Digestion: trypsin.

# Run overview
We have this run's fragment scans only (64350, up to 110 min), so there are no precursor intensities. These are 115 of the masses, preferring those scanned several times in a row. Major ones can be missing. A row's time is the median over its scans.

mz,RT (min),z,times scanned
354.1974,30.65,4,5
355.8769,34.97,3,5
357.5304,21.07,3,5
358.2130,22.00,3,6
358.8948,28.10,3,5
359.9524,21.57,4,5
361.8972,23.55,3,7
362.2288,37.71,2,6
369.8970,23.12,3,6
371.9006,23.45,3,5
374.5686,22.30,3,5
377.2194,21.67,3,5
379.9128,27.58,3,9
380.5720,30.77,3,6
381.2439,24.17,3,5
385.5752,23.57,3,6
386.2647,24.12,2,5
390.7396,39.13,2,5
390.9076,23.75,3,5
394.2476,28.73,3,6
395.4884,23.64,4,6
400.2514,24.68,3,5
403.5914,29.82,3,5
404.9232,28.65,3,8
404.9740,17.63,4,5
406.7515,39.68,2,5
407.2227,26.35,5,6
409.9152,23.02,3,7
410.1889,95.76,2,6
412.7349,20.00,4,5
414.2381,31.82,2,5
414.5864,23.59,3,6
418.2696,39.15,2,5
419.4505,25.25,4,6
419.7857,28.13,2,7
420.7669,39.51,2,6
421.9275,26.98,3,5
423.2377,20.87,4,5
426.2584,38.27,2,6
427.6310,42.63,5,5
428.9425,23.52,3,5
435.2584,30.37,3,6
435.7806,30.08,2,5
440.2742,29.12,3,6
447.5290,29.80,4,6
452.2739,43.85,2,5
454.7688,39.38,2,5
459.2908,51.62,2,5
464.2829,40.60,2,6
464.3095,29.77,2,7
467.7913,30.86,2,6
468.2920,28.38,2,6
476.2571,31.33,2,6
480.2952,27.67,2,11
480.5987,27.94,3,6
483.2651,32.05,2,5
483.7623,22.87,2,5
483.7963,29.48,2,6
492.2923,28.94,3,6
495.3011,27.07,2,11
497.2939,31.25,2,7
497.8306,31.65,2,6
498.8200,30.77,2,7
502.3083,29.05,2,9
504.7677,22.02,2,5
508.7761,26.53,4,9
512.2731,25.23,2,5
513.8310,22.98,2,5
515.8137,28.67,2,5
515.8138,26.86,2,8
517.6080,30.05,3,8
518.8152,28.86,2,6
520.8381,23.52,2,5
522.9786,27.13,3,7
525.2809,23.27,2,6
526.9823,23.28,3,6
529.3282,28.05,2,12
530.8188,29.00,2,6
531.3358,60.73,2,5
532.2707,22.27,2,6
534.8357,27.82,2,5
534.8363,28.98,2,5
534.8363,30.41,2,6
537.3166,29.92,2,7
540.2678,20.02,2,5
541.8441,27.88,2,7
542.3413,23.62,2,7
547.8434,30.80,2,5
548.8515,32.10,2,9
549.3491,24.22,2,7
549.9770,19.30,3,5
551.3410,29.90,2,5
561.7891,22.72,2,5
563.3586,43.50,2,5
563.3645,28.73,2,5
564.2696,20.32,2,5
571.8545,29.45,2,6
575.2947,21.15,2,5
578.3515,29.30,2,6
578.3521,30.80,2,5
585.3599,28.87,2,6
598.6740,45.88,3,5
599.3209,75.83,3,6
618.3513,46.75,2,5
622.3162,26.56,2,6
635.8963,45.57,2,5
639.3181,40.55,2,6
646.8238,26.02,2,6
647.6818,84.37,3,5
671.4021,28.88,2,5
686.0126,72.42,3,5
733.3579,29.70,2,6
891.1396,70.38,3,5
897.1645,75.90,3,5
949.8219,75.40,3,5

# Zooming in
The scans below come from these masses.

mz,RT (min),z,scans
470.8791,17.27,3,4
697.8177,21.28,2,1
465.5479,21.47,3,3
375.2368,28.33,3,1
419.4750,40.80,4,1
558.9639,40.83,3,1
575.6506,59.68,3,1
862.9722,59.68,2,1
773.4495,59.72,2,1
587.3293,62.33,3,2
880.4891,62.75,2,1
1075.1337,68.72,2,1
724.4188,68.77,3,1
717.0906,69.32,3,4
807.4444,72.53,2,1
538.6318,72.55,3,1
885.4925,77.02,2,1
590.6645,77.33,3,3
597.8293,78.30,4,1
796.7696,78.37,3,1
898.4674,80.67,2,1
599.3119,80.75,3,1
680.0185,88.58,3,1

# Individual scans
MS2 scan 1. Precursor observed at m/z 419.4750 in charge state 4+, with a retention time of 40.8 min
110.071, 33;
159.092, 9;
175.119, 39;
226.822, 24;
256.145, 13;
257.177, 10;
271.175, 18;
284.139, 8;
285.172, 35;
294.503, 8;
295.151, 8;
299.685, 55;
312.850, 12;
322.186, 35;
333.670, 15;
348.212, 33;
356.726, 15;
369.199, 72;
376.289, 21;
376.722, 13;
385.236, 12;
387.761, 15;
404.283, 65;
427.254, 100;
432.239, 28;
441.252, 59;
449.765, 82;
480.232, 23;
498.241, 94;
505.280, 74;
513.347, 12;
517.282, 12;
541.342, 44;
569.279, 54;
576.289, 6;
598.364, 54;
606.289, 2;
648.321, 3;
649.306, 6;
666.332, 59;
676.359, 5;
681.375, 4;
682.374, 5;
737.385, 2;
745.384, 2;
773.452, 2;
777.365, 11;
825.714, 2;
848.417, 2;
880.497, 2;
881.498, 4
ID: (tmtpro)-VHGPWQPAEGHR
Estimated probability: 99%
Identified fragments:
| m/z | ion |
|---|---|
| 110.071 | imm(H) |
| 159.092 | imm(W) |
| 175.119 | y_1 |
| 256.145 | internal PW-28 |
| 271.175 | b_2^2 |
| 284.139 | internal PW |
| 295.151 | y_2-17 |
| 299.685 | b_3^2 |
| 333.670 | y_6^2 |
| 348.212 | b_4^2 |
| 369.199 | y_3 |
| 376.289 | a_1 |
| 404.283 | b_1 |
| 441.252 | b_5^2 |
| 480.232 | y_4-18 |
| 498.241 | y_4 |
| 505.280 | b_6^2 |
| 513.347 | a_2 |
| 541.342 | b_2 |
| 569.279 | y_5 |
| 598.364 | b_3 |
| 648.321 | y_6-18 |
| 649.306 | y_6-17 |
| 666.332 | y_6 |
| 777.365 | y_7-17 |
| 881.498 | b_5 |

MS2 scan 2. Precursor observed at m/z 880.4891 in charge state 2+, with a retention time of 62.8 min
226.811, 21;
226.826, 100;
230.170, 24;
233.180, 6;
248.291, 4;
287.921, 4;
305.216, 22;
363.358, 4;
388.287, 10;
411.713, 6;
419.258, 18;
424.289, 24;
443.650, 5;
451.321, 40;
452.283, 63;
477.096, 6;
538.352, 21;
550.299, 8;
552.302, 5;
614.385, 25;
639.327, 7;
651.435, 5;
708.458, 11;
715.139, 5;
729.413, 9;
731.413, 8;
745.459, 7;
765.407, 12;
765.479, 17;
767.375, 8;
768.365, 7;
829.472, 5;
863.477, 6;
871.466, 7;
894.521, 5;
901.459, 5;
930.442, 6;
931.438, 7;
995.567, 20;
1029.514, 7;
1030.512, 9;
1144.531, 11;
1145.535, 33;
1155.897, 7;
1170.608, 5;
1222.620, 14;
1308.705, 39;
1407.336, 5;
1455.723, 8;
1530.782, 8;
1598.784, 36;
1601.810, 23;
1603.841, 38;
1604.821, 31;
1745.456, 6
ID: (tmtpro)-FPTDTEGGLSK(tmtpro)
Estimated probability: 99%
Identified fragments:
| m/z | ion |
|---|---|
| 305.216 | tag ion |
| 424.289 | a_1 |
| 451.321 | y_1 |
| 452.283 | b_1 |
| 538.352 | y_2 |
| 651.435 | y_3 |
| 708.458 | y_4 |
| 765.407 | b_4 |
| 765.479 | y_5 |
| 894.521 | y_6 |
| 995.567 | y_7 |
| 1222.620 | b_9 |
| 1308.705 | y_10 |

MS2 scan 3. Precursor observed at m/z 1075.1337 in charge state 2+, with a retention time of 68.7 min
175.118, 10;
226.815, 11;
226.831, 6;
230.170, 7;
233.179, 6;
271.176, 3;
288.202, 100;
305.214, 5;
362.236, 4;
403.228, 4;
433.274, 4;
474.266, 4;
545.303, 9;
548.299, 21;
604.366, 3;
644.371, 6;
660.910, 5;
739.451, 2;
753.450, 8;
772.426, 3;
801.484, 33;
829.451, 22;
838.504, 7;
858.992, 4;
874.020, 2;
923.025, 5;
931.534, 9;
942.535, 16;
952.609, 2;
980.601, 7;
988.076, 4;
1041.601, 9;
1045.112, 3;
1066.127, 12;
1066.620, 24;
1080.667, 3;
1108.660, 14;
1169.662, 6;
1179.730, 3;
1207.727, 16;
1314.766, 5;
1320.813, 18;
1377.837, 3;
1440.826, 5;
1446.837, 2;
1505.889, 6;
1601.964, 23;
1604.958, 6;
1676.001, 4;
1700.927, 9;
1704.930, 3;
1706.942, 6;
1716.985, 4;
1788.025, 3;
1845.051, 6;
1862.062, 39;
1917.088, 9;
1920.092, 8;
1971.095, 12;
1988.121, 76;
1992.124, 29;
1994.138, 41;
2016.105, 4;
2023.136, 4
ID: (tmtpro)-GADK(tmtpro)QVIGQVAADLR
Estimated probability: 99%
Identified fragments:
| m/z | ion |
|---|---|
| 175.118 | y_1 |
| 271.176 | y_2-17 |
| 288.202 | y_2 |
| 305.214 | tag ion |
| 362.236 | b_1 |
| 403.228 | y_3 |
| 433.274 | b_2 |
| 474.266 | y_4 |
| 545.303 | y_5 |
| 548.299 | b_3 |
| 644.371 | y_6 |
| 660.910 | b_7^2 |
| 753.450 | b_9^2 |
| 772.426 | y_7 |
| 801.484 | y_12^2 |
| 829.451 | y_8 |
| 838.504 | b_11^2 |
| 858.992 | y_13^2 |
| 874.020 | b_12^2 |
| 923.025 | b_13-17^2 |
| 931.534 | b_13^2 |
| 942.535 | y_9 |
| 952.609 | a_4 |
| 980.601 | b_4 |
| 988.076 | b_14^2 |
| 1041.601 | y_10 |
| 1066.127 | p-18^2 |
| 1066.620 | p-17^2 |
| 1080.667 | a_5 |
| 1108.660 | b_5 |
| 1169.662 | y_11 |
| 1179.730 | a_6 |
| 1207.727 | b_6 |
| 1320.813 | b_7 |
| 1377.837 | b_8 |
| 1505.889 | b_9 |
| 1601.964 | y_12 |
| 1604.958 | b_10 |
| 1676.001 | b_11 |
| 1716.985 | y_13 |
| 1788.025 | y_14 |
| 1862.062 | b_13 |

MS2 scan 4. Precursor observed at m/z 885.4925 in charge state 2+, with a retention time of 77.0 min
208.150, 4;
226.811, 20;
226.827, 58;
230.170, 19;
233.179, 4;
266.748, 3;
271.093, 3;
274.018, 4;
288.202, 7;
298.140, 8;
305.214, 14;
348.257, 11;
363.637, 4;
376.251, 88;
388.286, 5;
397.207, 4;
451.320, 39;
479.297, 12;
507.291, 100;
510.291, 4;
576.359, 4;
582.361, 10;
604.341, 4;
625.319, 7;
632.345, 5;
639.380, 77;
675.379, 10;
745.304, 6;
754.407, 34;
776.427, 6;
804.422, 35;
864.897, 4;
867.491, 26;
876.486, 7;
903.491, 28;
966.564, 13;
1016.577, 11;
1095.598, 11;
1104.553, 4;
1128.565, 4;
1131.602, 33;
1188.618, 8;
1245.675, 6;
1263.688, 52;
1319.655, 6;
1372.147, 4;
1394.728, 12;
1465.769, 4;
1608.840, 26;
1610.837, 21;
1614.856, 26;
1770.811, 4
ID: (tmtpro)-AMPAEVLDGMK(tmtpro)
Estimated probability: 99%
Identified fragments:
| m/z | ion |
|---|---|
| 298.140 | internal PAE |
| 305.214 | tag ion |
| 348.257 | a_1 |
| 376.251 | b_1 |
| 397.207 | internal PAEV |
| 451.320 | y_1 |
| 479.297 | a_2 |
| 507.291 | b_2 |
| 510.291 | internal PAEVL |
| 582.361 | y_2 |
| 604.341 | b_3 |
| 625.319 | internal PAEVLD |
| 632.345 | y_9^2 |
| 639.380 | y_3 |
| 675.379 | b_4 |
| 754.407 | y_4 |
| 776.427 | a_5 |
| 804.422 | b_5 |
| 867.491 | y_5 |
| 876.486 | p-18^2 |
| 903.491 | b_6 |
| 966.564 | y_6 |
| 1016.577 | b_7 |
| 1095.598 | y_7 |
| 1131.602 | b_8 |
| 1188.618 | b_9 |
| 1245.675 | y_9-18 |
| 1263.688 | y_9 |
| 1319.655 | b_10 |
| 1394.728 | y_10 |

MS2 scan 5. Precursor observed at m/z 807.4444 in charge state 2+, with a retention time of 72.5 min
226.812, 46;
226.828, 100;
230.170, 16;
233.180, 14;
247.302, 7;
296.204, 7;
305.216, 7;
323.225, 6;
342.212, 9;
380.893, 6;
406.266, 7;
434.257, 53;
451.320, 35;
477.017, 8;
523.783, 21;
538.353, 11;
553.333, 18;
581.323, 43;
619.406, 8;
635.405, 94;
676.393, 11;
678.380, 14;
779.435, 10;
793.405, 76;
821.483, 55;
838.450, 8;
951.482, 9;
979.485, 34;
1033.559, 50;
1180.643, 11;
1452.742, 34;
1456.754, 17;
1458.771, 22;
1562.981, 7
ID: (tmtpro)-EFPDWPSK(tmtpro)
Estimated probability: 99%
Identified fragments:
| m/z | ion |
|---|---|
| 305.216 | tag ion |
| 406.266 | a_1 |
| 434.257 | b_1 |
| 451.320 | y_1 |
| 538.353 | y_2 |
| 553.333 | a_2 |
| 581.323 | b_2 |
| 635.405 | y_3 |
| 678.380 | b_3 |
| 793.405 | b_4 |
| 821.483 | y_4 |
| 979.485 | b_5 |
| 1033.559 | y_6 |
| 1180.643 | y_7 |

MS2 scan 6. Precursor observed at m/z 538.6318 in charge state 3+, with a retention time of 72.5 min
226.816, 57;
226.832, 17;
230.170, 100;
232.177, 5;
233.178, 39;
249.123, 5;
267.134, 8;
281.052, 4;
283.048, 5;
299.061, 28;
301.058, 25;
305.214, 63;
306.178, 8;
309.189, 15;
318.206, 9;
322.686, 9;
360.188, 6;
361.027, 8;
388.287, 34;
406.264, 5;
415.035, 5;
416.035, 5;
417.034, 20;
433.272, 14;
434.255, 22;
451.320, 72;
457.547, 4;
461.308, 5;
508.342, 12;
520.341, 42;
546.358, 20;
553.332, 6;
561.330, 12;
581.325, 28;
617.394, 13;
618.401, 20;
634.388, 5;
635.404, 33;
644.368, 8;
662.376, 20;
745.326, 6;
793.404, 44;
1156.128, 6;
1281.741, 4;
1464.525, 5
The same neutral mass as scan 5, at another charge and at about the same time. Shared peaks include that scan's b_1, b_2, b_4, y_1 and y_3.
ID: (tmtpro)-EFPDWPSK(tmtpro)
Estimated probability: 95%
Identified fragments:
| m/z | ion |
|---|---|
| 305.214 | tag ion |
| 318.206 | y_3^2 |
| 406.264 | a_1 |
| 434.255 | b_1 |
| 451.320 | y_1 |
| 520.341 | y_2-18 |
| 553.332 | a_2 |
| 581.325 | b_2 |
| 617.394 | y_3-18 |
| 635.404 | y_3 |
| 793.404 | b_4 |

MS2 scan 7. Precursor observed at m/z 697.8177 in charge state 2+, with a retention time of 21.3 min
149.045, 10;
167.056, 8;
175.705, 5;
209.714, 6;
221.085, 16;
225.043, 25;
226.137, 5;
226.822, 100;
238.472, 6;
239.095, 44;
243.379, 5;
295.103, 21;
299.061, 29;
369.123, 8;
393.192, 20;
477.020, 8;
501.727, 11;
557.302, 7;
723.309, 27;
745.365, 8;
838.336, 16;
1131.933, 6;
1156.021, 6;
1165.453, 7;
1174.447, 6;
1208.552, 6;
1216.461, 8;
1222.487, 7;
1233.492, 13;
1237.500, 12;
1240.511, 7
ID: (tmtpro)-HDDGTGDMSR
Estimated probability: 90%
Identified fragments:
| m/z | ion |
|---|---|
| 393.192 | y_3 |
| 501.727 | b_7^2 |
| 557.302 | b_2 |
| 723.309 | y_7 |
| 838.336 | y_8 |

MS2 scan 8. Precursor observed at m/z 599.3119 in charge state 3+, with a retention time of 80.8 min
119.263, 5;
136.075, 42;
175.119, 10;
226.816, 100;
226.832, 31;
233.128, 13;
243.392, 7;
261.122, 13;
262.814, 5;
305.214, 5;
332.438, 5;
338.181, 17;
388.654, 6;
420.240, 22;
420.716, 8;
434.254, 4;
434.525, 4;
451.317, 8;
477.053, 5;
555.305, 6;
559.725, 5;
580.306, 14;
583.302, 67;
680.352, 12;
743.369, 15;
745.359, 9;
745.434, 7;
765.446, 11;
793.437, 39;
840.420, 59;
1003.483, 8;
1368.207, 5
ID: (tmtpro)-DYPLYPYLEYR
Estimated probability: 99%
Identified fragments:
| m/z | ion |
|---|---|
| 136.075 | imm(Y) |
| 175.119 | y_1 |
| 233.128 | internal YP-28 |
| 261.122 | internal YP |
| 305.214 | tag ion |
| 338.181 | y_2 |
| 420.240 | b_1 |
| 420.716 | y_6^2 |
| 555.305 | a_2 |
| 580.306 | y_4 |
| 583.302 | b_2 |
| 680.352 | b_3 |
| 743.369 | y_5 |
| 765.446 | a_4 |
| 793.437 | b_4 |
| 840.420 | y_6 |
| 1003.483 | y_7 |

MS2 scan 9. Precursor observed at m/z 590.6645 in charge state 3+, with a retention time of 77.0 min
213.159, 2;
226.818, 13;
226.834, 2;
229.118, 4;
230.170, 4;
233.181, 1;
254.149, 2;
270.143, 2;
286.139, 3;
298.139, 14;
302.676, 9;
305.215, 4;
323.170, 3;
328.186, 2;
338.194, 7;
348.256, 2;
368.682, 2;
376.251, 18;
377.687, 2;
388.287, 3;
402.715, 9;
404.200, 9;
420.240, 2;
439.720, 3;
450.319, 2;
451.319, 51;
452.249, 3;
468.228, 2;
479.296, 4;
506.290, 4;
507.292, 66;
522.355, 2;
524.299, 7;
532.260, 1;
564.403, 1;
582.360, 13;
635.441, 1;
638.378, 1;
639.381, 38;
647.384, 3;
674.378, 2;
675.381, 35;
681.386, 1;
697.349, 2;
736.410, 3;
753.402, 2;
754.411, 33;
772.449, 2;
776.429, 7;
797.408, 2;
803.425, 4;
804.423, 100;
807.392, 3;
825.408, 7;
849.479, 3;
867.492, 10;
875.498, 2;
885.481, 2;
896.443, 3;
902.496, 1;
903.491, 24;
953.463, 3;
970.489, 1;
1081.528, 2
The same neutral mass as scan 4, in a different charge state and at about the same time. The peaks in common include scan 4's b_4, b_5, b_6, y_1, y_2, y_3, y_4 and y_5.
ID: (tmtpro)-AMPAEVLDGMK(tmtpro)
Estimated probability: 99%
Identified fragments:
| m/z | ion |
|---|---|
| 213.159 | internal VL |
| 229.118 | internal EV |
| 286.139 | internal LDG |
| 298.139 | internal PAE |
| 305.215 | tag ion |
| 328.186 | internal VLD |
| 348.256 | a_1 |
| 376.251 | b_1 |
| 451.319 | y_1 |
| 479.296 | a_2 |
| 507.292 | b_2 |
| 582.360 | y_2 |
| 639.381 | y_3 |
| 647.384 | a_4 |
| 675.381 | b_4 |
| 754.411 | y_4 |
| 776.429 | a_5 |
| 804.423 | b_5 |
| 849.479 | y_5-18 |
| 867.492 | y_5 |
| 875.498 | a_6 |
| 885.481 | b_6-18 |
| 903.491 | b_6 |

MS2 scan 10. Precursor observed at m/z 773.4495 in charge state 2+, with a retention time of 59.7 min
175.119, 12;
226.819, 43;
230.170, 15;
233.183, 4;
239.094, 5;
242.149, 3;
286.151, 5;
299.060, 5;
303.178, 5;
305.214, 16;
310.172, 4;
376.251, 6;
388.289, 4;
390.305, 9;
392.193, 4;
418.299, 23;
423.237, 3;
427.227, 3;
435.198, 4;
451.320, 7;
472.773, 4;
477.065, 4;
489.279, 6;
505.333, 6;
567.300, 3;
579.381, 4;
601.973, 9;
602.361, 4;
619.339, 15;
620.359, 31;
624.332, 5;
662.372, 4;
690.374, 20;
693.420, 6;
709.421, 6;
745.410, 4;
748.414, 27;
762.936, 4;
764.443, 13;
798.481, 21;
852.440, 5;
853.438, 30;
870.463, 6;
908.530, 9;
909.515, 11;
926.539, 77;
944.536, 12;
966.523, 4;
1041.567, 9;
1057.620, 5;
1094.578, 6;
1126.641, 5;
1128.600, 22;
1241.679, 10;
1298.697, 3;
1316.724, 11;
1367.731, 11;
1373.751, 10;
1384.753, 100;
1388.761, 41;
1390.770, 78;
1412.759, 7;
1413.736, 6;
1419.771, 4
ID: (tmtpro)-LSDQPVLSVQR
Estimated probability: 99%
Identified fragments:
| m/z | ion |
|---|---|
| 175.119 | y_1 |
| 286.151 | y_2-17 |
| 303.178 | y_2 |
| 305.214 | tag ion |
| 390.305 | a_1 |
| 418.299 | b_1 |
| 489.279 | y_4 |
| 505.333 | b_2 |
| 602.361 | y_5 |
| 620.359 | b_3 |
| 748.414 | b_4 |
| 764.443 | p-18^2 |
| 798.481 | y_7 |
| 908.530 | y_8-18 |
| 909.515 | y_8-17 |
| 926.539 | y_8 |
| 944.536 | b_6 |
| 1041.567 | y_9 |
| 1057.620 | b_7 |
| 1126.641 | b_8-18 |
| 1128.600 | y_10 |

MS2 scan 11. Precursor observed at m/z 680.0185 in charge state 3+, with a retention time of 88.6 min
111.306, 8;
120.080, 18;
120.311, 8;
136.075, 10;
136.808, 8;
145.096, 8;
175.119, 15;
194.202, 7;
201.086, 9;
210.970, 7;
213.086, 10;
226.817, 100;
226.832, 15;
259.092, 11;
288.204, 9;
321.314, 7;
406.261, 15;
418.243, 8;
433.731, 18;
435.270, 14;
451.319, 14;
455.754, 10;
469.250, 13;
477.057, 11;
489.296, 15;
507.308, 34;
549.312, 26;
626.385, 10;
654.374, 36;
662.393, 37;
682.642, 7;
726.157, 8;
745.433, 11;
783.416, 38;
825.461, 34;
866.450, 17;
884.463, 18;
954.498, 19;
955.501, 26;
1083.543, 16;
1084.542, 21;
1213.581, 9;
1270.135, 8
ID: (tmtpro)-TTFETAEEYLNFIR
Estimated probability: 99%
Identified fragments:
| m/z | ion |
|---|---|
| 120.080 | imm(F) |
| 136.075 | imm(Y) |
| 175.119 | y_1 |
| 201.086 | internal AE |
| 259.092 | internal EE |
| 288.204 | y_2 |
| 406.261 | b_1 |
| 418.243 | y_3-17 |
| 435.270 | y_3 |
| 489.296 | b_2-18 |
| 507.308 | b_2 |
| 549.312 | y_4 |
| 626.385 | a_3 |
| 654.374 | b_3 |
| 662.393 | y_5 |
| 783.416 | b_4 |
| 825.461 | y_6 |
| 866.450 | b_5-18 |
| 884.463 | b_5 |
| 954.498 | y_7 |
| 955.501 | b_6 |
| 1083.543 | y_8 |
| 1084.542 | b_7 |
| 1213.581 | b_8 |

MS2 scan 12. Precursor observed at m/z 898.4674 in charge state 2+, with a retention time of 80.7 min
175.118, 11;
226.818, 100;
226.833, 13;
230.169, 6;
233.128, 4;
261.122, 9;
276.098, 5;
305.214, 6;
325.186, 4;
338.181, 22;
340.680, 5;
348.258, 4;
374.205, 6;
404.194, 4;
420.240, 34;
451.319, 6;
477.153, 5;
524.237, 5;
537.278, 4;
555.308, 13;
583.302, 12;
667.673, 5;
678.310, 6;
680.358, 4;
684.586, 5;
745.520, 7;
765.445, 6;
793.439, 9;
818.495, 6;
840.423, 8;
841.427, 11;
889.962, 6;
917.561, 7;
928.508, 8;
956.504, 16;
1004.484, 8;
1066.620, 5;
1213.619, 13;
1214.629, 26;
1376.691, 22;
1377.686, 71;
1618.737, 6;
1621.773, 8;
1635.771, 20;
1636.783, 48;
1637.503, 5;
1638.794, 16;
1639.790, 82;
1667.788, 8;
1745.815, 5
Same neutral mass as scan 8, at another charge and at about the same time. The peaks in common include scan 8's b_1, b_2, b_3, b_4, y_1, y_2 and y_6.
ID: (tmtpro)-DYPLYPYLEYR
Estimated probability: 99%
Identified fragments:
| m/z | ion |
|---|---|
| 175.118 | y_1 |
| 305.214 | tag ion |
| 338.181 | y_2 |
| 374.205 | internal YPL |
| 420.240 | b_1 |
| 555.308 | a_2 |
| 583.302 | b_2 |
| 680.358 | b_3 |
| 765.445 | a_4 |
| 793.439 | b_4 |
| 840.423 | y_6 |
| 928.508 | a_5 |
| 956.504 | b_5 |
| 1213.619 | y_9 |
| 1376.691 | y_10 |

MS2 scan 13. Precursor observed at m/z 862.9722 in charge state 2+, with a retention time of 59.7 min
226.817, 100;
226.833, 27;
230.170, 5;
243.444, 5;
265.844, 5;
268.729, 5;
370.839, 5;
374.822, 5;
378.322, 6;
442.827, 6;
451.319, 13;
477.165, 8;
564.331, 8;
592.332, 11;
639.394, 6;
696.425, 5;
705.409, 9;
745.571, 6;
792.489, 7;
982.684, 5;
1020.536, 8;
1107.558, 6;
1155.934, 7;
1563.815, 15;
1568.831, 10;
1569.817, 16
ID: (tmtpro)-DTAIMSYSTK(tmtpro)
Estimated probability: 90%
Identified fragments:
| m/z | ion |
|---|---|
| 451.319 | y_1 |
| 564.331 | a_3 |
| 592.332 | b_3 |
| 639.394 | y_3 |
| 705.409 | b_4 |
| 1020.536 | y_6 |

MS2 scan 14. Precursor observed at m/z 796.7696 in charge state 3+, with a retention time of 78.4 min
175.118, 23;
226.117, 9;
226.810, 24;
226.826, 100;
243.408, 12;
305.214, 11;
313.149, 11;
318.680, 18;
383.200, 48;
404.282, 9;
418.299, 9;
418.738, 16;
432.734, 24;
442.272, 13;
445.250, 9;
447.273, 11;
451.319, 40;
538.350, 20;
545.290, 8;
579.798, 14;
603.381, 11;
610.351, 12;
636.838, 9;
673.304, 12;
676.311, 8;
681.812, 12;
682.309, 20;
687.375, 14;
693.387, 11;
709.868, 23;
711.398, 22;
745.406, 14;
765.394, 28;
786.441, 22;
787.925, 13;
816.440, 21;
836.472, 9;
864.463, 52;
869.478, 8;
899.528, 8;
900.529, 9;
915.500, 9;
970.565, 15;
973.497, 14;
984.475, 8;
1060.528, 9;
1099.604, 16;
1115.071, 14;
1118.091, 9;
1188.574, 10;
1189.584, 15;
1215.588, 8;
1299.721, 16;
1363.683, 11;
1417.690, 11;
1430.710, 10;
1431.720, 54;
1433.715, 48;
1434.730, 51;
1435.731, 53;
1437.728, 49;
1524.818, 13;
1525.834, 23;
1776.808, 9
ID: (tmtpro)-HHGEVPQSLEALVELGGVGR
Estimated probability: 99%
Identified fragments:
| m/z | ion |
|---|---|
| 175.118 | y_1 |
| 305.214 | tag ion |
| 313.149 | internal PQS |
| 318.680 | b_3^2 |
| 383.200 | b_4^2 |
| 432.734 | b_5^2 |
| 442.272 | b_1 |
| 445.250 | y_5 |
| 545.290 | b_7^2 |
| 579.798 | b_8-18^2 |
| 636.838 | b_9-17^2 |
| 687.375 | y_7 |
| 709.868 | b_10^2 |
| 765.394 | b_4 |
| 786.441 | y_8 |
| 836.472 | a_5 |
| 864.463 | b_5 |
| 899.528 | y_9 |
| 970.565 | y_10 |
| 1099.604 | y_11 |
| 1299.721 | y_13 |

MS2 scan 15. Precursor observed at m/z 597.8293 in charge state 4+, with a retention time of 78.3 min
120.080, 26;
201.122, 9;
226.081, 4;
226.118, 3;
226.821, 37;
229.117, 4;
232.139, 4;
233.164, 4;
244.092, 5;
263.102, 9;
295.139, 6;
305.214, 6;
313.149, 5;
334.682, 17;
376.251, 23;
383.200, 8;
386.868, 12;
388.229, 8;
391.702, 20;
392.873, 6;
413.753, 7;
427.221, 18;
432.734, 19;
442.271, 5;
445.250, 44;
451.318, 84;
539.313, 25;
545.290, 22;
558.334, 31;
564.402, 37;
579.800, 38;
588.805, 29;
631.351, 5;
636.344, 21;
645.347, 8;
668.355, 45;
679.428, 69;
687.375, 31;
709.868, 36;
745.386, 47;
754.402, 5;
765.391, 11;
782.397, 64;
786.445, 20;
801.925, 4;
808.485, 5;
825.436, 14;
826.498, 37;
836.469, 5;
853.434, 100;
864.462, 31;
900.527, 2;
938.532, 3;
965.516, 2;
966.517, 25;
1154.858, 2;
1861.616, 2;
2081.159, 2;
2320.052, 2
Same neutral mass as scan 14, at another charge and at about the same time. Recurring here: that scan's b_4^2, b_5, b_5^2, b_7^2, b_10^2, y_5, y_7 and y_8.
ID: (tmtpro)-HHGEVPQSLEALVELGGVGR
Estimated probability: 99%
Identified fragments:
| m/z | ion |
|---|---|
| 232.139 | y_2 |
| 295.139 | internal PQS-18 |
| 305.214 | tag ion |
| 313.149 | internal PQS |
| 383.200 | b_4^2 |
| 388.229 | y_4 |
| 392.873 | b_8^3 |
| 432.734 | b_5^2 |
| 442.271 | b_1 |
| 445.250 | y_5 |
| 545.290 | b_7^2 |
| 558.334 | y_6 |
| 579.800 | b_8-18^2 |
| 588.805 | b_8^2 |
| 645.347 | b_9^2 |
| 687.375 | y_7 |
| 709.868 | b_10^2 |
| 745.386 | b_11^2 |
| 754.402 | y_15-17^2 |
| 765.391 | b_4 |
| 786.445 | y_8 |
| 801.925 | b_12^2 |
| 836.469 | a_5 |
| 864.462 | b_5 |

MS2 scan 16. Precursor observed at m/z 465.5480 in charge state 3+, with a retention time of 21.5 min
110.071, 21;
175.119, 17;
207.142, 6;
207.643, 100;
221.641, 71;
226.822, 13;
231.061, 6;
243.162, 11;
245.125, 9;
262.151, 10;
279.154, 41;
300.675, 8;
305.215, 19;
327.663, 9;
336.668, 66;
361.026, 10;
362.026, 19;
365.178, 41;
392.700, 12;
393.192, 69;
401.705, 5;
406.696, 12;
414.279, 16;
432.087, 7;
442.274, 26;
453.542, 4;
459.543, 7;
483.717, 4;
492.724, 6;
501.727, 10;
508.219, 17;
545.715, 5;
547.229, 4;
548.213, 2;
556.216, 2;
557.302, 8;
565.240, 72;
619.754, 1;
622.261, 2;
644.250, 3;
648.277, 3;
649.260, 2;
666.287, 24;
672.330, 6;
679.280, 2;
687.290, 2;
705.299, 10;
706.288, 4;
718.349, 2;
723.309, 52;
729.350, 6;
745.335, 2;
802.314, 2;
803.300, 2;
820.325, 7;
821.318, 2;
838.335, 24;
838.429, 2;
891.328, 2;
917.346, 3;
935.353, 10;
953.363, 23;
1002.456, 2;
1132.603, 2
The same neutral mass as scan 7, at another charge and at about the same time. The peaks in common include that scan's b_2, b_7^2, y_3, y_7 and y_8.
ID: (tmtpro)-HDDGTGDMSR
Estimated probability: 99%
Identified fragments:
| m/z | ion |
|---|---|
| 110.071 | imm(H) |
| 175.119 | y_1 |
| 221.641 | b_1^2 |
| 231.061 | internal DD |
| 245.125 | y_2-17 |
| 262.151 | y_2 |
| 279.154 | b_2^2 |
| 305.215 | tag ion |
| 327.663 | b_3-18^2 |
| 336.668 | b_3^2 |
| 365.178 | b_4^2 |
| 393.192 | y_3 |
| 406.696 | b_5-18^2 |
| 414.279 | a_1 |
| 442.274 | b_1 |
| 459.543 | p-18^3 |
| 492.724 | b_7-18^2 |
| 501.727 | b_7^2 |
| 508.219 | y_4 |
| 547.229 | y_5-18 |
| 548.213 | y_5-17 |
| 557.302 | b_2 |
| 565.240 | y_5 |
| 648.277 | y_6-18 |
| 649.260 | y_6-17 |
| 666.287 | y_6 |
| 672.330 | b_3 |
| 705.299 | y_7-18 |
| 706.288 | y_7-17 |
| 723.309 | y_7 |
| 729.350 | b_4 |
| 820.325 | y_8-18 |
| 821.318 | y_8-17 |
| 838.335 | y_8 |
| 935.353 | y_9-18 |
| 953.363 | y_9 |

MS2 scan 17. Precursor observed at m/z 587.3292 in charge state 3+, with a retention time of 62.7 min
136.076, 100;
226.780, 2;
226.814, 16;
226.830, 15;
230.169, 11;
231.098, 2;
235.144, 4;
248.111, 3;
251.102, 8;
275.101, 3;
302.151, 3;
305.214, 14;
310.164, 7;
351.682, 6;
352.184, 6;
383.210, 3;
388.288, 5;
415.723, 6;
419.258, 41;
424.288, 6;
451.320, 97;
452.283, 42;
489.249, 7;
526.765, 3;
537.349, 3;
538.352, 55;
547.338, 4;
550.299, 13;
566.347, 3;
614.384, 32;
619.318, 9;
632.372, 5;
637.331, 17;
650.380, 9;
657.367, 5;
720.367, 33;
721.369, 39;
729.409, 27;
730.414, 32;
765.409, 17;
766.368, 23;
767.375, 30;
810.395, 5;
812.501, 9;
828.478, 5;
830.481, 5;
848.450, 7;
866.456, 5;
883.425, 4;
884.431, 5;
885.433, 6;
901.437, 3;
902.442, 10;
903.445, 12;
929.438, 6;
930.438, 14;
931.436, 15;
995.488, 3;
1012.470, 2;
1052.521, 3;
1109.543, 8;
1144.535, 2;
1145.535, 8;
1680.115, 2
Same neutral mass as scan 2, in a different charge state and at about the same time. Shared peaks include that scan's b_1, b_4, y_1 and y_2.
ID: (tmtpro)-FPTDTEGGLSK(tmtpro)
Estimated probability: 99%
Identified fragments:
| m/z | ion |
|---|---|
| 305.214 | tag ion |
| 424.288 | a_1 |
| 451.320 | y_1 |
| 452.283 | b_1 |
| 538.352 | y_2 |
| 632.372 | b_3-18 |
| 650.380 | b_3 |
| 765.409 | b_4 |
| 848.450 | b_5-18 |
| 866.456 | b_5 |
| 1052.521 | b_7 |
| 1109.543 | b_8 |

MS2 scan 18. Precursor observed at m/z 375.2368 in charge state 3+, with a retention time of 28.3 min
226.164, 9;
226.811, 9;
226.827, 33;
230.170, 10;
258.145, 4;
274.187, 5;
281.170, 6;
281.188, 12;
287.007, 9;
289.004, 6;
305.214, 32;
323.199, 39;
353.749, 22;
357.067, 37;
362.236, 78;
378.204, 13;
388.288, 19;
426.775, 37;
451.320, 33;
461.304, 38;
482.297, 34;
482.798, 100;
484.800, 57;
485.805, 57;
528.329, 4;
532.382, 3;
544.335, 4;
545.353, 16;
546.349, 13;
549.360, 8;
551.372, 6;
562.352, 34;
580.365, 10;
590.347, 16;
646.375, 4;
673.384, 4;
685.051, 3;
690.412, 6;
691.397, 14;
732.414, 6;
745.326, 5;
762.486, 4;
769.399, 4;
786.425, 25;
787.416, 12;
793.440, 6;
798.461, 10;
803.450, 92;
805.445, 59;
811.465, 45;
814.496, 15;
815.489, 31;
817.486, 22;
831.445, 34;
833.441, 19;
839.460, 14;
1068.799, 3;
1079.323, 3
ID: unknown

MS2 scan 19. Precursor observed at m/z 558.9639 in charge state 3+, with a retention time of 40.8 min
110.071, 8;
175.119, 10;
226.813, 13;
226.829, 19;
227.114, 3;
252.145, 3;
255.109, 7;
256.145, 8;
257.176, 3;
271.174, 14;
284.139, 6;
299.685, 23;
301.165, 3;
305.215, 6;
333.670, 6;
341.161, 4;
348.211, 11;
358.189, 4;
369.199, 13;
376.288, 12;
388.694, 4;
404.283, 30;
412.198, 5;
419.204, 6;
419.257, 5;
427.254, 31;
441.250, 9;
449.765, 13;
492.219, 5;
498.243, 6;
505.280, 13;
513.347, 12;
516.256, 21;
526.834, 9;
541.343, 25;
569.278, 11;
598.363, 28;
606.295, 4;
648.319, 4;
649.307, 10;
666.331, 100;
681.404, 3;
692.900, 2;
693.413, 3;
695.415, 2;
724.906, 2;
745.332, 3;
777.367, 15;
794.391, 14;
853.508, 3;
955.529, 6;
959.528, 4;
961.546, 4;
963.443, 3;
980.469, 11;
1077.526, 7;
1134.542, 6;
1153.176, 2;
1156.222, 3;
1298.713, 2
The same neutral mass as scan 1, in a different charge state and at about the same time. Shared peaks include scan 1's b_5^2, b_6^2, y_1, y_3, y_4, y_5, y_6 and y_6^2.
ID: (tmtpro)-VHGPWQPAEGHR
Estimated probability: 99%
Identified fragments:
| m/z | ion |
|---|---|
| 110.071 | imm(H) |
| 175.119 | y_1 |
| 256.145 | internal PW-28 |
| 271.174 | b_2^2 |
| 284.139 | internal PW |
| 299.685 | b_3^2 |
| 305.215 | tag ion |
| 333.670 | y_6^2 |
| 341.161 | internal GPW |
| 348.211 | b_4^2 |
| 369.199 | y_3 |
| 376.288 | a_1 |
| 388.694 | y_7-18^2 |
| 404.283 | b_1 |
| 412.198 | internal PWQ |
| 441.250 | b_5^2 |
| 492.219 | internal PAEGH |
| 498.243 | y_4 |
| 505.280 | b_6^2 |
| 513.347 | a_2 |
| 541.343 | b_2 |
| 569.278 | y_5 |
| 598.363 | b_3 |
| 648.319 | y_6-18 |
| 649.307 | y_6-17 |
| 666.331 | y_6 |
| 695.415 | b_4 |
| 777.367 | y_7-17 |
| 794.391 | y_7 |
| 963.443 | y_8-17 |
| 980.469 | y_8 |
| 1077.526 | y_9 |
| 1134.542 | y_10 |

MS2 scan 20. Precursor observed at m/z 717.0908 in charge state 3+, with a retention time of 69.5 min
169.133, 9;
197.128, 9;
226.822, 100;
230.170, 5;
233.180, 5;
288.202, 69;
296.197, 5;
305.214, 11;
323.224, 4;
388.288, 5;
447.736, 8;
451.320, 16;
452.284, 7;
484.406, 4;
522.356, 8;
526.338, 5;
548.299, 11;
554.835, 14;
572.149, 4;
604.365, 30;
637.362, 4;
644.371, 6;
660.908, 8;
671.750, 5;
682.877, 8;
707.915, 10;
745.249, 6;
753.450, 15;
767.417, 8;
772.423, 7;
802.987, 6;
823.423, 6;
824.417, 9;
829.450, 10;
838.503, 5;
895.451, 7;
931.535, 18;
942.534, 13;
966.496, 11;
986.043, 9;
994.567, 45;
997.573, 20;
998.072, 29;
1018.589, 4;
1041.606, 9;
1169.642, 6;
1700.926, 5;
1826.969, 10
Same neutral mass as scan 3, in a different charge state. Shared peaks include scan 3's b_11^2, b_13^2, y_2, y_6, y_7, y_8, y_9 and y_10.
ID: (tmtpro)-GADK(tmtpro)QVIGQVAADLR
Estimated probability: 99%
Identified fragments:
| m/z | ion |
|---|---|
| 288.202 | y_2 |
| 305.214 | tag ion |
| 548.299 | b_3 |
| 554.835 | b_5^2 |
| 604.365 | b_6^2 |
| 644.371 | y_6 |
| 660.908 | b_7^2 |
| 753.450 | b_9^2 |
| 772.423 | y_7 |
| 802.987 | b_10^2 |
| 829.450 | y_8 |
| 838.503 | b_11^2 |
| 931.535 | b_13^2 |
| 942.534 | y_9 |
| 1041.606 | y_10 |

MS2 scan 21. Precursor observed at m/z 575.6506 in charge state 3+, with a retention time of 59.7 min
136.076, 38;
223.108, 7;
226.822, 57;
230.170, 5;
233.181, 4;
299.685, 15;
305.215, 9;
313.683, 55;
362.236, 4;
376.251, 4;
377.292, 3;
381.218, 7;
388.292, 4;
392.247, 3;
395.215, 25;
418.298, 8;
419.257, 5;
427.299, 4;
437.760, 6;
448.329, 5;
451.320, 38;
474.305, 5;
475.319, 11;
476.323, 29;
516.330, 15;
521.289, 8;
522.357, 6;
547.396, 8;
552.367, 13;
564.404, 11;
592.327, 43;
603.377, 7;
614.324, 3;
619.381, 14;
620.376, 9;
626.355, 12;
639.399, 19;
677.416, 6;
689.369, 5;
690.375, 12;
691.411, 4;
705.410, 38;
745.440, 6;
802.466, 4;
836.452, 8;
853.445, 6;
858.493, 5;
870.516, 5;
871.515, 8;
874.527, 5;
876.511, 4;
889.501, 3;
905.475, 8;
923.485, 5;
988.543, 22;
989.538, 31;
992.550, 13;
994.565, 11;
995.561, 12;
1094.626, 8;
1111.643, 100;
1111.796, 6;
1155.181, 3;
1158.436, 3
Same neutral mass as scan 13, in a different charge state and at about the same time. Recurring here: that scan's b_3, b_4, y_1 and y_3.
ID: (tmtpro)-DTAIMSYSTK(tmtpro)
Estimated probability: 99%
Identified fragments:
| m/z | ion |
|---|---|
| 136.076 | imm(Y) |
| 305.215 | tag ion |
| 392.247 | a_1 |
| 451.320 | y_1 |
| 521.289 | b_2 |
| 552.367 | y_2 |
| 592.327 | b_3 |
| 639.399 | y_3 |
| 677.416 | a_4 |
| 705.410 | b_4 |
| 802.466 | y_4 |
| 836.452 | b_5 |
| 889.501 | y_5 |
| 905.475 | b_6-18 |
| 923.485 | b_6 |

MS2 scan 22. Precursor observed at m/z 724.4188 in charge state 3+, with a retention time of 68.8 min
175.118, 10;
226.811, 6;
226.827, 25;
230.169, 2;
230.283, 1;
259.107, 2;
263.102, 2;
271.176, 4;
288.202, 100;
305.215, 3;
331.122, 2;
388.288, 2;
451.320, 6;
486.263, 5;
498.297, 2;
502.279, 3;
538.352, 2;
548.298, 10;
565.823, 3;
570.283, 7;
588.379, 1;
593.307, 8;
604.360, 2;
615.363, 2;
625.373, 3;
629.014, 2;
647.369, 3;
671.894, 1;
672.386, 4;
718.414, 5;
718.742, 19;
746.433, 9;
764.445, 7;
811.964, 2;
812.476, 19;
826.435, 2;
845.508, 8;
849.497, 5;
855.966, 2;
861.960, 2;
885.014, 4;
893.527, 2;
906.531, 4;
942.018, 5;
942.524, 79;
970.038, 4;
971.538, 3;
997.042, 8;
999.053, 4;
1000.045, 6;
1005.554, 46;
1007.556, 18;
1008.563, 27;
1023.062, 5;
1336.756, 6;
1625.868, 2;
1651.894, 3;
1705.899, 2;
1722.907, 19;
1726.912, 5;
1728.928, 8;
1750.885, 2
Relative to scan 3, this peptide measures about 21.98 Da heavier. The peaks in common include scan 3's y_1, y_2 and y_9. Shifted by that mass, divided by the ion's charge: that scan's b_3 to 570.283, b_7^2 to 671.894, b_9^2 to 764.445, b_11^2 to 849.497, b_12^2 to 885.014.
ID: (tmtpro)-GADK(tmtpro)QVIGQVAADLR with a sodium ion in place of a proton (+21.982 Da); the site is not settled
Estimated probability: 90%
Identified fragments:
| m/z | ion |
|---|---|
| 175.118 | y_1 |
| 271.176 | y_2-17 |
| 288.202 | y_2 |
| 305.215 | tag ion |
| 565.823 | b_5^2 |
| 570.283 | b_3 |
| 615.363 | b_6^2 |
| 671.894 | b_7^2 |
| 718.414 | p-18^3 |
| 718.742 | p-17^3 |
| 764.445 | b_9^2 |
| 849.497 | b_11^2 |
| 885.014 | b_12^2 |
| 942.524 | y_9 |
| 999.053 | b_14^2 |

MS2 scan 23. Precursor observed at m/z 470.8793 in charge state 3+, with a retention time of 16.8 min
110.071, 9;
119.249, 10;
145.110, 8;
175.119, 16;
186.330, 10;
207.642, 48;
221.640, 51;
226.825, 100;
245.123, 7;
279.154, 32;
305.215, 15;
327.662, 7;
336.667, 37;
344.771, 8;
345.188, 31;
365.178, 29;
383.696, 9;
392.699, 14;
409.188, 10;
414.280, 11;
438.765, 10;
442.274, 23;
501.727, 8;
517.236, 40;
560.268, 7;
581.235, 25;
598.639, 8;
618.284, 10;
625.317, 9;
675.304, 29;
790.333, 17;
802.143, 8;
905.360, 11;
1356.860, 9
Relative to scan 16, the neutral mass is about 15.99 Da heavier. Recurring here: that scan's b_1, b_1^2, b_2^2, b_3^2, b_4^2, b_7^2 and y_1. Moved by the same mass: that scan's y_3 to 409.188, y_5 to 581.235.
ID: (tmtpro)-HDDGTGDM(ox)SR
Estimated probability: 99%
Identified fragments:
| m/z | ion |
|---|---|
| 110.071 | imm(H) |
| 175.119 | y_1 |
| 221.640 | b_1^2 |
| 245.123 | y_2-17 |
| 279.154 | b_2^2 |
| 305.215 | tag ion |
| 327.662 | b_3-18^2 |
| 336.667 | b_3^2 |
| 345.188 | y_3-64 |
| 365.178 | b_4^2 |
| 409.188 | y_3 |
| 414.280 | a_1 |
| 442.274 | b_1 |
| 501.727 | b_7^2 |
| 517.236 | y_5-64 |
| 581.235 | y_5 |
| 618.284 | y_6-64 |
| 675.304 | y_7-64 |
| 790.333 | y_8-64 |
| 905.360 | y_9-64 |

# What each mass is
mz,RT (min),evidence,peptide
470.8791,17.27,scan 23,(tmtpro)-HDDGTGDM(ox)SR
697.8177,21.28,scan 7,(tmtpro)-HDDGTGDMSR
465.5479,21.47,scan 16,(tmtpro)-HDDGTGDMSR
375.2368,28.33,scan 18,unknown
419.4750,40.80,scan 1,(tmtpro)-VHGPWQPAEGHR
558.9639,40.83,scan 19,(tmtpro)-VHGPWQPAEGHR
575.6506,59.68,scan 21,(tmtpro)-DTAIMSYSTK(tmtpro)
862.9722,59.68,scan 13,(tmtpro)-DTAIMSYSTK(tmtpro)
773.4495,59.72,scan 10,(tmtpro)-LSDQPVLSVQR
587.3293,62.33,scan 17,(tmtpro)-FPTDTEGGLSK(tmtpro)
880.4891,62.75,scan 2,(tmtpro)-FPTDTEGGLSK(tmtpro)
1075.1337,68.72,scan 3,(tmtpro)-GADK(tmtpro)QVIGQVAADLR
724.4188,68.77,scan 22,"(tmtpro)-GADK(tmtpro)QVIGQVAADLR, carrying a sodium ion in place of a proton (+21.982 Da) at an undetermined site"
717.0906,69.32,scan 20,(tmtpro)-GADK(tmtpro)QVIGQVAADLR
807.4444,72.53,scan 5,(tmtpro)-EFPDWPSK(tmtpro)
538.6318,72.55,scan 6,(tmtpro)-EFPDWPSK(tmtpro)
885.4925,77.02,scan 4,(tmtpro)-AMPAEVLDGMK(tmtpro)
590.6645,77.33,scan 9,(tmtpro)-AMPAEVLDGMK(tmtpro)
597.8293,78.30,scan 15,(tmtpro)-HHGEVPQSLEALVELGGVGR
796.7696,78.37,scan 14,(tmtpro)-HHGEVPQSLEALVELGGVGR
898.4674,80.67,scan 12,(tmtpro)-DYPLYPYLEYR
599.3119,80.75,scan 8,(tmtpro)-DYPLYPYLEYR
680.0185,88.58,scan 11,(tmtpro)-TTFETAEEYLNFIR